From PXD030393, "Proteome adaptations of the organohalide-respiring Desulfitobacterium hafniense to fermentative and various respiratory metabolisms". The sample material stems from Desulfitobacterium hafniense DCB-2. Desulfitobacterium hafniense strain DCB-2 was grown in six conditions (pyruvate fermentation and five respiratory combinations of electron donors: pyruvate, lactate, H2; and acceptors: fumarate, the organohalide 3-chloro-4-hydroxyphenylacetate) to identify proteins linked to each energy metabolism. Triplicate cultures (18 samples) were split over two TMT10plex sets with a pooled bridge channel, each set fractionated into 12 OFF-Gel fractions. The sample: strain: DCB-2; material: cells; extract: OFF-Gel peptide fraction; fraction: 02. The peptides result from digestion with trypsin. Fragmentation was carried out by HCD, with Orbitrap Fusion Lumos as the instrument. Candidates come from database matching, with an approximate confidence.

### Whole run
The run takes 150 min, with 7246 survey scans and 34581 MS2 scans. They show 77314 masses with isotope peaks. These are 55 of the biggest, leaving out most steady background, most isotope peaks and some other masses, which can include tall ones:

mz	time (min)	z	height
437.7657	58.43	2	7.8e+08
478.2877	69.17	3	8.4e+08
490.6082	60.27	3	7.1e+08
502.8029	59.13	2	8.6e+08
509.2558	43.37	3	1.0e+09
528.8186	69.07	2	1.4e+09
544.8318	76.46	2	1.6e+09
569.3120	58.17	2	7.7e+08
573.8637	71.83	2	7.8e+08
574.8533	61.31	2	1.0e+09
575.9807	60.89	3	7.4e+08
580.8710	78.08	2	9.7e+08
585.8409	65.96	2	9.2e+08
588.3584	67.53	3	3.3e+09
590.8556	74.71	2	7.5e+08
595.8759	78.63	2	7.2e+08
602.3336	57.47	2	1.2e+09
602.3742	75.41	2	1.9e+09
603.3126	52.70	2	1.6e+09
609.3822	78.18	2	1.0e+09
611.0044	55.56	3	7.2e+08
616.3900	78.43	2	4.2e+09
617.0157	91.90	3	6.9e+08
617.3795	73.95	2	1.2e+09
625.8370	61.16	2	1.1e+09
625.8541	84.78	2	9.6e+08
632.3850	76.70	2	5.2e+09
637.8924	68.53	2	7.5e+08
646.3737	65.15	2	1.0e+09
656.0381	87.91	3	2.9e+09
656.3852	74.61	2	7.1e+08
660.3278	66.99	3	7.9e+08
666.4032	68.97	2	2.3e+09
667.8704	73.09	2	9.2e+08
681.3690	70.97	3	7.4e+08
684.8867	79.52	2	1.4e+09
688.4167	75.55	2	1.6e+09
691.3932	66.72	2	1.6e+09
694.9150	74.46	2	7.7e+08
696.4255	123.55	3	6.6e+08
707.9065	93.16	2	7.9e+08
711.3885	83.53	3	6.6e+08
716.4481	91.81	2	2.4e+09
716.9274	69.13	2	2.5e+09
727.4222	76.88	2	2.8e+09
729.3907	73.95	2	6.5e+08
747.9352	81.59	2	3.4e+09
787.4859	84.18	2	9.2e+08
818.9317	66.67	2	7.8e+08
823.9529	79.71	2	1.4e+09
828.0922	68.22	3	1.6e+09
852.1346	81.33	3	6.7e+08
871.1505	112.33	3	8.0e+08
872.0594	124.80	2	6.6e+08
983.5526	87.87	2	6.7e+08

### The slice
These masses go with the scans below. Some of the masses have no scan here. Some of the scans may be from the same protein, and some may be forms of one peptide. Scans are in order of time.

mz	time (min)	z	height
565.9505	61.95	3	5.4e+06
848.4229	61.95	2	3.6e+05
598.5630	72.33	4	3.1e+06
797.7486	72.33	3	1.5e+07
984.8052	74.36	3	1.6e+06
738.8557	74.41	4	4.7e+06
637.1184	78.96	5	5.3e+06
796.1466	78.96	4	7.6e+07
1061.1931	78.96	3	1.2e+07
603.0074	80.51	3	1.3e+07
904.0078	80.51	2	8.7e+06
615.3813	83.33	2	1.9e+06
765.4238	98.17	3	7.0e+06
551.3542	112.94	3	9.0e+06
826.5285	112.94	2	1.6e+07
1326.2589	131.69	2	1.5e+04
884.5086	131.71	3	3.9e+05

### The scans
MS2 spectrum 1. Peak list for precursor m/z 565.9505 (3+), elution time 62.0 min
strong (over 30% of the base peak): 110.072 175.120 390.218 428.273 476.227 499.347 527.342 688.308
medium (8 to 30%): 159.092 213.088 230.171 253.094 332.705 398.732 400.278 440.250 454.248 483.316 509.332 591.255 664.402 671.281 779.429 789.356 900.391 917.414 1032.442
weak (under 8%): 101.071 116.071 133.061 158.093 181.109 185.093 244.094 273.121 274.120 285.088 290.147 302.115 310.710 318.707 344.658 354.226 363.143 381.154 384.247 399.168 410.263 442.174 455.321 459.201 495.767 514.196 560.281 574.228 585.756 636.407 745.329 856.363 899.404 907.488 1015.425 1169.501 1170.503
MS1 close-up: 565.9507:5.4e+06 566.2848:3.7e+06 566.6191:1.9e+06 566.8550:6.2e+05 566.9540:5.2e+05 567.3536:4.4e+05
Peptide: [TMT6plex]-PTVHDQTPDWDR (confidence 99%)
Fragment annotation: b3+ 527.34, immonium H 110.07, y5+ 688.31, y3+ 476.23, b2+ 428.27, y1+ 175.12, b5++ 390.22, a3+ 499.35, b5+ 779.43, b4++ 332.71, y8+ 1032.44, internal-HD 253.09, y6+ 789.36, y7+ 917.41, b6++ 454.25, y4+ 591.26, whole tag 230.17, y7-NH3+ 900.39, b3-H2O+ 509.33, b4+ 664.40, internal-PD 213.09, immonium W 159.09, a2+ 400.28, y5-NH3+ 671.28, internal-PDWD 514.20, b7-H2O++ 495.77, b2-H2O+ 410.26, y5++ 344.66, internal-DQ 244.09, a4+ 636.41, y2-NH3+ 273.12, y2+ 290.15, y7-H2O+ 899.40, y9+ 13C 1170.50, y1-NH3+ 158.09, internal-DW 302.12, internal-PDW 399.17, y4-NH3+ 574.23, internal-PD-CO 185.09, y9+ 1169.50, b6+ 907.49, internal-HDQ 381.15, y8-NH3+ 1015.43, immonium Q 101.07, internal-DW-CO 274.12

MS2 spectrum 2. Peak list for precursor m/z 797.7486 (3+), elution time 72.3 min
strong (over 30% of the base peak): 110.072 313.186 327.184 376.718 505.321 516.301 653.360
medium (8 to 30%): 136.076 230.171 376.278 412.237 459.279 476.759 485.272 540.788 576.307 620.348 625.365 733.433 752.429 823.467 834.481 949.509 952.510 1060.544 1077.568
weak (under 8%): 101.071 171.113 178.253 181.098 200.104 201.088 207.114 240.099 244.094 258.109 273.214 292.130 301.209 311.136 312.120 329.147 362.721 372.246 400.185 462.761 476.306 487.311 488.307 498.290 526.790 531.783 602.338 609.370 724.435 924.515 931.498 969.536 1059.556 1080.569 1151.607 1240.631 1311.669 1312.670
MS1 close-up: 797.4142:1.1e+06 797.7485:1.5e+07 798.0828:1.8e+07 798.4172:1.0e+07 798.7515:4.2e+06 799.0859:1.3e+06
Peptide: [TMT6plex]-AASGHVAEQAYQDTLDEK[TMT6plex] (confidence 99%)
Fragment annotation: b5++ 327.18, b4+ 516.30, b5+ 653.36, y2+ 505.32, b6++ 376.72, immonium H 110.07, b7++ 412.24, b8++ 476.76, y3+ 620.35, whole tag 230.17, a5+ 625.37, b9++ 540.79, b6+ 752.43, y1+ 376.28, y5+ 834.48, y6+ 949.51, immonium Y 136.08, y4+ 733.43, b3+ 459.28, b10++ 576.31, b7+ 823.47, b8+ 952.51, y7-NH3+ 1060.54, y7+ 1077.57, y8+ 1240.63, internal-AEQ 329.15, a6+ 724.44, b2+ 372.25, internal-EQ 258.11, b1+ 301.21, b9+ 1080.57, a4+ 488.31, y2-H2O+ 487.31, internal-EQ-H2O 240.10, b4-H2O+ 498.29, internal-AEQ-H2O 311.14, y9+ 13C 1312.67, y9+ 1311.67, internal-AE 201.09, internal-QD 244.09, b9-H2O++ 531.78, immonium Q 101.07, internal-QA 200.10, a1+ 273.21, internal-YQ 292.13, y6-H2O+ 931.50, a8+ 924.52, b10+ 1151.61, internal-VA 171.11, y7-H2O+ 1059.56, internal-AEQA 400.19, y3-H2O+ 602.34

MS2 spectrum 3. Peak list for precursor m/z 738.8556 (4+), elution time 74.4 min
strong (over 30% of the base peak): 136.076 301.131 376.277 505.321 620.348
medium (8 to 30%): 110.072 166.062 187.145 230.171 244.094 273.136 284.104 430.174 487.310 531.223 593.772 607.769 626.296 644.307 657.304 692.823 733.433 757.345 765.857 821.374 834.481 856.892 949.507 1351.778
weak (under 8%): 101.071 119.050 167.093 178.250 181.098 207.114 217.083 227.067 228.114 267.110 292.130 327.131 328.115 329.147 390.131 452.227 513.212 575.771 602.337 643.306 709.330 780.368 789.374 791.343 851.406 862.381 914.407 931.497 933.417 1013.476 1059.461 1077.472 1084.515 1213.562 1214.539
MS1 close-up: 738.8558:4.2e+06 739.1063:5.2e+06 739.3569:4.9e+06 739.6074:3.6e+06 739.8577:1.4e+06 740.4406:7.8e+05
Compared with scan 2, this peptide measures about 561.17 Da heavier. Recurring here: that scan's y1+, y2+, y3+, y4+, y5+ and y6+. Shifted by that mass, divided by the ion's charge: scan 2's b1+ to 862.38 (b7+ here), b2+ to 933.42 (b8+ here), b4+ to 1077.47 (b10+ here), b5+ to 1214.54 (b11+ here), b5++ to 607.77 (b11++ here).
Peptide: YHETIM[Oxidation]AASGHVAEQAYQDTLDEK[TMT6plex] (confidence 99%)
Fragment annotation: y3+ 620.35, b2+ 301.13, immonium Y 136.08, y2+ 505.32, y1+ 376.28, y4+ 733.43, b3+ 430.17, immonium H 110.07, whole tag 230.17, y6+ 949.51, b11++ 607.77, b15++ 821.37, y5+ 834.48, a2+ 273.14, y2-H2O+ 487.31, b14++ 757.35, b16++ 856.89, b13++ 692.82, b4+ 531.22, b5+ 644.31, b5-H2O+ 626.30, b12++ 657.30, internal-QD 244.09, immonium Q 101.07, internal-YQ 292.13, y6-H2O+ 931.50, b6+ 791.34, b8+ 933.42, internal-AEQ 329.15, b7+ 862.38, y3-H2O+ 602.34, b10+ 1077.47, b4-H2O+ 513.21, internal-HE 267.11, internal-DT 217.08, b10-CH4SO+ 1013.48, b11+ 1214.54, b10-H2O+ 1059.46

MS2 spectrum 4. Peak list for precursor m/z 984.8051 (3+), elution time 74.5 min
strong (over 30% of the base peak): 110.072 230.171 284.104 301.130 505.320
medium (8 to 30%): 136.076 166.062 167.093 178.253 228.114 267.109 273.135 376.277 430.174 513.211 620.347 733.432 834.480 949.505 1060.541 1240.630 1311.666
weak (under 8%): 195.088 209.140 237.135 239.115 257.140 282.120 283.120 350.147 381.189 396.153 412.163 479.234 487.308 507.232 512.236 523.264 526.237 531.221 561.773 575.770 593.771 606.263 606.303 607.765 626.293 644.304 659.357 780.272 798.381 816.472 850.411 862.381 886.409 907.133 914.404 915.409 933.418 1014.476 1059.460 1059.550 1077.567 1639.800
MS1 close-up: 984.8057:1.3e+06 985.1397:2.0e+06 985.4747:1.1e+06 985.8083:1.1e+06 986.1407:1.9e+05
The same neutral mass as scan 3, at another charge and at about the same time. Shared peaks include that scan's b8+, b11++, y1+, y2+, y3+, y4+, y5+ and y6+.
Peptide: YHETIM[Oxidation]AASGHVAEQAYQDTLDEK[TMT6plex] (confidence 99%)
Fragment annotation: b2+ 301.13, immonium H 110.07, y2+ 505.32, whole tag 230.17, b3+ 430.17, y1+ 376.28, a2+ 273.14, y3+ 620.35, y5+ 834.48, y4+ 733.43, y6+ 949.51, immonium Y 136.08, b4-H2O+ 513.21, y8+ 1240.63, internal-GH-CO 167.09, y9+ 1311.67, y7-NH3+ 1060.54, internal-HE 267.11, y2-H2O+ 487.31, y7+ 1077.57, b8-H2O+ 915.41, b4+ 531.22, internal-SGH 282.12, b10-H2O+ 1059.46, internal-GH 195.09, b2-H2O+ 283.12, internal-HV 237.14, b7+ 862.38, internal-HE-CO 239.12, b5-H2O+ 626.29, b8+ 933.42, b3-H2O+ 412.16, b5+ 644.30, b11++ 607.77, internal-HV-CO 209.14, y12+ 1639.80, internal-SGHV 381.19, b7-CH4SO+ 798.38, y7-H2O+ 1059.55, y5-H2O+ 816.47

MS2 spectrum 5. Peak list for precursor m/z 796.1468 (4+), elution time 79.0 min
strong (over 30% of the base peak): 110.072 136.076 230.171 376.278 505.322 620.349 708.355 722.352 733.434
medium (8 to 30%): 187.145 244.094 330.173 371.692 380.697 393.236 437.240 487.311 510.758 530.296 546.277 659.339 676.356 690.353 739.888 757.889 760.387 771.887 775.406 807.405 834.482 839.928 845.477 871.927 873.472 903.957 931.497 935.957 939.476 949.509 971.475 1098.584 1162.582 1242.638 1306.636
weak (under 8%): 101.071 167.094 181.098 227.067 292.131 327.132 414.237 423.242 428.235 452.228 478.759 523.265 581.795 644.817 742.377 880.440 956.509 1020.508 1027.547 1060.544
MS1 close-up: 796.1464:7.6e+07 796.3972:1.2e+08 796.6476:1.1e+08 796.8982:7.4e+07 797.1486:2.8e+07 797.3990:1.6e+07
Compared with scan 4, this peptide measures about 229.16 Da heavier. Shared peaks include that scan's y1+, y2+, y3+, y4+, y5+ and y6+. Moved by the same mass: that scan's b2+ to 530.30, b3+ to 659.34, b4+ to 760.39, b5+ to 873.47, b8+ to 1162.58.
Peptide: [TMT6plex]-YHETIM[Oxidation]AASGHVAEQAYQDTLDEK[TMT6plex] (confidence 99%)
Fragment annotation: y3+ 620.35, y2+ 505.32, immonium Y 136.08, b11++ 722.35, y1+ 376.28, whole tag 230.17, immonium H 110.07, y4+ 733.43, b4++ 380.70, b6++ 510.76, y6+ 949.51, b14++ 871.93, y5+ 834.48, b4+ 760.39, b15++ 935.96, b12++ 771.89, b4-H2O++ 371.69, b3+ 659.34, b13++ 807.41, b5+ 873.47, b2+ 530.30, b7++ 546.28, b1+ 393.24, b10+ 1306.64, b16++ 971.48, b10-CH4SO+ 1242.64, y2-H2O+ 487.31, b3++ 330.17, a5+ 845.48, b8+ 1162.58, b5++ 437.24, internal-QD 244.09, b8-CH4SO+ 1098.58, y6-H2O+ 931.50, internal-YQ 292.13, b8++ 581.80, b6-CH4SO+ 956.51, b6+ 1020.51, b7-CH4SO+ 1027.55, y7-NH3+ 1060.54, b5-H2O++ 428.24, b10-H2O++ 644.82, b4-H2O+ 742.38, immonium Q 101.07

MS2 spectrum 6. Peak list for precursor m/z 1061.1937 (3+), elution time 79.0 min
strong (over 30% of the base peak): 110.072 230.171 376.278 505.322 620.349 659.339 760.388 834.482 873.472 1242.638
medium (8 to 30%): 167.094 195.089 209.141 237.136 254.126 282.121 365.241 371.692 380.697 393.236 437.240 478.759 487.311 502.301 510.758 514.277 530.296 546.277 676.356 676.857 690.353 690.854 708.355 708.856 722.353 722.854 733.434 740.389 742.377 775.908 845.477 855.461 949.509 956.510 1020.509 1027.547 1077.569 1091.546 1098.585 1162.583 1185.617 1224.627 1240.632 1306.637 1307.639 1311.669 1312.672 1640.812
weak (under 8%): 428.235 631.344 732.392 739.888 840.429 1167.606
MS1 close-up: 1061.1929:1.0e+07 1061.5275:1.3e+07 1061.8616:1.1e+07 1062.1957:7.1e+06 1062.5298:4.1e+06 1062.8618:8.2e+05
The same neutral mass as scan 5, at another charge and at about the same time. Shared peaks include that scan's b10+, b11++, y1+, y2+, y3+, y4+, y5+ and y6+.
Peptide: [TMT6plex]-YHETIM[Oxidation]AASGHVAEQAYQDTLDEK[TMT6plex] (confidence 99%)
Fragment annotation: immonium H 110.07, y2+ 505.32, whole tag 230.17, b4+ 760.39, b5+ 873.47, y5+ 834.48, b3+ 659.34, y1+ 376.28, b10-CH4SO+ 1242.64, y3+ 620.35, b1+ 393.24, b2+ 530.30, a5+ 845.48, b6-CH4SO+ 956.51, y6+ 949.51, internal-GH-CO 167.09, b6++ 510.76, b7-CH4SO+ 1027.55, y4+ 733.43, b8-CH4SO+ 1098.59, y8+ 1240.63, a1+ 365.24, y7+ 1077.57, b10+ 13C 1307.64, b11++ 13C 722.85, b7++ 546.28, b4++ 380.70, a2+ 502.30, b10+ 1306.64, y9+ 13C 1312.67, internal-HV-CO 209.14, b6+ 1020.51, internal-GH 195.09, internal-SGH 282.12, b9-CH4SO+ 1185.62, y9+ 1311.67, b11++ 722.35, b5++ 437.24, b8+ 1162.58, b4-H2O++ 371.69, b5-H2O+ 855.46, b7+ 1091.55, y2-H2O+ 487.31, b4-H2O+ 742.38, internal-HV 237.14, b5-H2O++ 428.24, a4+ 732.39, a3+ 631.34

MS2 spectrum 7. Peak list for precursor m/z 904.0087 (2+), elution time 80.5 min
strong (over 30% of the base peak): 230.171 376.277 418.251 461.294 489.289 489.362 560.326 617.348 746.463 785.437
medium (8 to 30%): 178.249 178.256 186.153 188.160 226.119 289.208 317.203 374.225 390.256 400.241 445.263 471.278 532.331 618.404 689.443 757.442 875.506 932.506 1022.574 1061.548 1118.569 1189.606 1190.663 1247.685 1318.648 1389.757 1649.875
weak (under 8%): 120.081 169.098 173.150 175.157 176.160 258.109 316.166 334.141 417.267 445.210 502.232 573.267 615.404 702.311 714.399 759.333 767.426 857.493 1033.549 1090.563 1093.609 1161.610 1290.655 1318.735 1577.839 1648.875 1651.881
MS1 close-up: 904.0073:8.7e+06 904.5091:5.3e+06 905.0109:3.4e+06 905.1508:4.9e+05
Peptide: [TMT6plex]-STAAGPAFEGAEIK[TMT6plex] (confidence 99%)
Fragment annotation: whole tag 230.17, b3+ 489.29, b4+ 560.33, y1+ 376.28, b5+ 617.35, b2+ 418.25, y5+ 746.46, a3+ 461.29, y2+ 489.36, b7+ 785.44, y10+ 1247.69, b1+ 317.20, y6+ 875.51, b9+ 1061.55, y9+ 1190.66, y7+ 1022.57, a4+ 532.33, a7+ 757.44, y3+ 618.40, a2+ 390.26, b8+ 932.51, b12+ 1318.65, b10+ 1118.57, y4+ 689.44, b11+ 1189.61, internal-AGP 226.12, a1+ 289.21, y12+ 1389.76, b3-H2O+ 471.28, b2-H2O+ 400.24, a12+ 1290.66, immonium F 120.08, y8+ 1093.61, a9+ 1033.55, a11+ 1161.61, internal-PAFE 445.21, y11+ 1318.74, internal-PA 169.10, internal-PAFEG 502.23, b7-H2O+ 767.43, internal-PAFEGA 573.27, b6+ 714.40, internal-PAF 316.17, internal-FEG 334.14, internal-EGA 258.11, y6-H2O+ 857.49

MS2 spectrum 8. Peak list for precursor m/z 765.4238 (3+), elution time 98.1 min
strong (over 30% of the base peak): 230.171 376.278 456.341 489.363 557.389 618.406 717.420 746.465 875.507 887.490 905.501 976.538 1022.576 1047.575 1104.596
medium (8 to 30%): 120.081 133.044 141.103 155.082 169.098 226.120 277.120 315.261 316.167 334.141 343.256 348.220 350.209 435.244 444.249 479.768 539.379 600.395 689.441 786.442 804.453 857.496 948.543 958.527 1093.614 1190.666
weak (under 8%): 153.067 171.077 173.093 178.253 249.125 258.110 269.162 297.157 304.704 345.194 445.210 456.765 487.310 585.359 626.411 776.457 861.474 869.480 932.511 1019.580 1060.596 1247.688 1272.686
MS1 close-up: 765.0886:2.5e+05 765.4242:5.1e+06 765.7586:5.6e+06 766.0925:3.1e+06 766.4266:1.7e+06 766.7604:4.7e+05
Against scan 7, this peptide measures about 487.25 Da heavier. Recurring here: that scan's y3+, y4+, y5+, y6+, y7+, y8+, y9+ and y10+. Shifted by that mass: scan 7's b1+ to 804.45 (b5+ here), b2+ to 905.50 (b6+ here), b3+ to 976.54 (b7+ here), b4+ to 1047.58 (b8+ here), b5+ to 1104.60 (b9+ here).
Peptide: [TMT6plex]-ILTC[Carbamidomethyl]STAAGPAFEGAEIK[TMT6plex] (confidence 99%)
Fragment annotation: y5+ 746.47, y1+ 376.28, b9+ 1104.60, y2+ 489.36, b7+ 976.54, b8+ 1047.58, b6+ 905.50, y6+ 875.51, whole tag 230.17, y3+ 618.41, b6-H2O+ 887.49, b4+ 717.42, b2+ 456.34, b3+ 557.39, y7+ 1022.58, b1+ 343.26, internal-PA 169.10, internal-AGP 226.12, b5+ 804.45, immonium F 120.08, y4+ 689.44, internal-GP 155.08, internal-PA-CO 141.10, b7-H2O+ 958.53, y9+ 1190.67, b5-H2O+ 786.44, internal-FE 277.12, y3-H2O+ 600.40, b3-H2O+ 539.38, a1+ 315.26, y6-H2O+ 857.50, a7+ 948.54, internal-FEG 334.14, immonium C(cam) 133.04, internal-PAF 316.17, y8+ 1093.61, internal-FE-CO 249.13, b11+ 1272.69, y10+ 1247.69, a5+ 776.46, internal-EGA 258.11, internal-PAFE 445.21, a8+ 1019.58, internal-TA 173.09, internal-AAGP 297.16

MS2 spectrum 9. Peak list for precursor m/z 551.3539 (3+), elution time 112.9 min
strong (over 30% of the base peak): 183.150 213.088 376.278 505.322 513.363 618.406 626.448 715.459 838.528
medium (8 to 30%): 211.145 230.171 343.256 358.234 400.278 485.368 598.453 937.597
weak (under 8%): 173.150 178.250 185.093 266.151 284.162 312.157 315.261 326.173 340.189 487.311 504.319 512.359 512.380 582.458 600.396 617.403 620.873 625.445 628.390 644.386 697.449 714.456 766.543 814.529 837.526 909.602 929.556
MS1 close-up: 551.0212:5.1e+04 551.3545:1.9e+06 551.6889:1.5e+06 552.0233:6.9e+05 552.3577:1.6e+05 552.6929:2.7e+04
Peptide: [TMT6plex]-IGLLPDVPLEK[TMT6plex] (confidence 99%)
Fragment annotation: b6+ 838.53, y2+ 505.32, b4+ 626.45, b3+ 513.36, y4+ 715.46, y3+ 618.41, internal-PD 213.09, internal-LP-CO 183.15, y1+ 376.28, whole tag 230.17, b2+ 400.28, y4++ 358.23, a3+ 485.37, b1+ 343.26, internal-LP 211.15, a4+ 598.45, b7+ 937.60, y2-H2O+ 487.31, a1+ 315.26, internal-PD-CO 185.09, a7+ 909.60, internal-PDV 312.16, internal-PLE 340.19, internal-LPD 326.17, y3-H2O+ 600.40, y4-H2O+ 697.45, y5+ 814.53, y6+ 929.56

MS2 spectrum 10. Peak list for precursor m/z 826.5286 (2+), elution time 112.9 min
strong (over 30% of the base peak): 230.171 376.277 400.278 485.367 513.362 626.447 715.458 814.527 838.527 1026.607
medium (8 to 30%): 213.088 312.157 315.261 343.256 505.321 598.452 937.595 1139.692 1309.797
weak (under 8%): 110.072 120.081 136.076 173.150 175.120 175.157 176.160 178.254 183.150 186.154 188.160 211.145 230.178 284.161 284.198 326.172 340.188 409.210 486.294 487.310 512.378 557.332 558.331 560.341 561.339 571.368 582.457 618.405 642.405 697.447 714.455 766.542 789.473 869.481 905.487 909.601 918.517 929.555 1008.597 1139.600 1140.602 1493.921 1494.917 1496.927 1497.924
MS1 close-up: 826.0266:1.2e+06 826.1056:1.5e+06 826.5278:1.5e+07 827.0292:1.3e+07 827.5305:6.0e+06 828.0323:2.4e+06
The same neutral mass as scan 9, in a different charge state and at about the same time. Recurring here: scan 9's b6+, b7+, y1+, y2+, y3+, y4+, y5+ and y6+.
Peptide: [TMT6plex]-IGLLPDVPLEK[TMT6plex] (confidence 99%)
Fragment annotation: y4+ 715.46, b3+ 513.36, whole tag 230.17, y7+ 1026.61, b6+ 838.53, b2+ 400.28, b4+ 626.45, a3+ 485.37, y5+ 814.53, y1+ 376.28, b1+ 343.26, a1+ 315.26, y2+ 505.32, a4+ 598.45, b7+ 937.60, internal-PD 213.09, y8+ 1139.69, internal-PDV 312.16, y10+ 1309.80, y6+ 929.56, y3+ 618.41, a7+ 909.60, internal-PLE 340.19, internal-LP 211.15, internal-LP-CO 183.15, y4-H2O+ 697.45, y8-H2O++ 561.34, y7-H2O+ 1008.60, internal-PDVP 409.21, y2-H2O+ 487.31, internal-GLL 284.20, internal-LPD 326.17

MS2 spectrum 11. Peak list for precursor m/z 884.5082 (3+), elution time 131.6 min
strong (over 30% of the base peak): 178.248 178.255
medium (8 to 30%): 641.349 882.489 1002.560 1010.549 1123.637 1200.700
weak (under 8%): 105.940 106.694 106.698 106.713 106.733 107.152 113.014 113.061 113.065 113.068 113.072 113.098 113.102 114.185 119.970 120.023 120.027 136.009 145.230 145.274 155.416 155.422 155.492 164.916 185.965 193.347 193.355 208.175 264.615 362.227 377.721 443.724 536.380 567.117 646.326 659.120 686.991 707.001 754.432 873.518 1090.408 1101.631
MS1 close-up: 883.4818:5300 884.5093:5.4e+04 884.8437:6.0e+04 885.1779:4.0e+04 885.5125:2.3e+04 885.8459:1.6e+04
Peptide: [TMT6plex]-GPEQLQQLQTVVVEGLNTIISR (confidence 90%)
Fragment annotation: b4+ 641.35, y11+ 1200.70, b6+ 882.49, b7+ 1010.55, y9+ 1002.56, b8+ 1123.64, y10+ 1101.63, b5+ 754.43, y8+ 873.52

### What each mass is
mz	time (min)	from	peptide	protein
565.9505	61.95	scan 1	[TMT6plex]-PTVHDQTPDWDR	Ferredoxin (B8G2H8)
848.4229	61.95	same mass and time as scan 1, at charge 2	[TMT6plex]-PTVHDQTPDWDR	Ferredoxin (B8G2H8)
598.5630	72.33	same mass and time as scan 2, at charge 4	[TMT6plex]-AASGHVAEQAYQDTLDEK[TMT6plex]	Hydrogenase (NiFe) small subunit HydA (B8FWF7)
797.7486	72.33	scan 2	[TMT6plex]-AASGHVAEQAYQDTLDEK[TMT6plex]	Hydrogenase (NiFe) small subunit HydA (B8FWF7)
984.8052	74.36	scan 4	YHETIM[Oxidation]AASGHVAEQAYQDTLDEK[TMT6plex]	Hydrogenase (NiFe) small subunit HydA (B8FWF7)
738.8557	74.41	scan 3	YHETIM[Oxidation]AASGHVAEQAYQDTLDEK[TMT6plex]	Hydrogenase (NiFe) small subunit HydA (B8FWF7)
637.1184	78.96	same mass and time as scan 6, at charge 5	[TMT6plex]-YHETIM[Oxidation]AASGHVAEQAYQDTLDEK[TMT6plex]	Hydrogenase (NiFe) small subunit HydA (B8FWF7)
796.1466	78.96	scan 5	[TMT6plex]-YHETIM[Oxidation]AASGHVAEQAYQDTLDEK[TMT6plex]	Hydrogenase (NiFe) small subunit HydA (B8FWF7)
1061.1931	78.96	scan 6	[TMT6plex]-YHETIM[Oxidation]AASGHVAEQAYQDTLDEK[TMT6plex]	Hydrogenase (NiFe) small subunit HydA (B8FWF7)
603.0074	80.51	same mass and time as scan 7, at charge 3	[TMT6plex]-STAAGPAFEGAEIK[TMT6plex]	Ferredoxin (B8G2H8)
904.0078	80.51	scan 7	[TMT6plex]-STAAGPAFEGAEIK[TMT6plex]	Ferredoxin (B8G2H8)
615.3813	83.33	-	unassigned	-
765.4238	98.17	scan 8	[TMT6plex]-ILTC[Carbamidomethyl]STAAGPAFEGAEIK[TMT6plex]	Ferredoxin (B8G2H8)
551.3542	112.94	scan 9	[TMT6plex]-IGLLPDVPLEK[TMT6plex]	Ferredoxin (B8G2H8)
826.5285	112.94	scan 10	[TMT6plex]-IGLLPDVPLEK[TMT6plex]	Ferredoxin (B8G2H8)
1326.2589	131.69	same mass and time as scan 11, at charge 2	[TMT6plex]-GPEQLQQLQTVVVEGLNTIISR	Ferredoxin (B8G2H8)
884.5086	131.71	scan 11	[TMT6plex]-GPEQLQQLQTVVVEGLNTIISR	Ferredoxin (B8G2H8)

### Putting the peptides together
- Scans 1, 7, 8, 9, 10 and 11: 5 peptides of Ferredoxin (Dhaf_3310, B8G2H8). These scans cover residues 124-135, 238-259, 373-390 and 543-553 of its 608 residues.
- Scans 2, 3, 4, 5 and 6: 2 peptides of Hydrogenase (NiFe) small subunit HydA (Dhaf_2743, B8FWF7). These scans cover residues 86-109 of its 362 residues.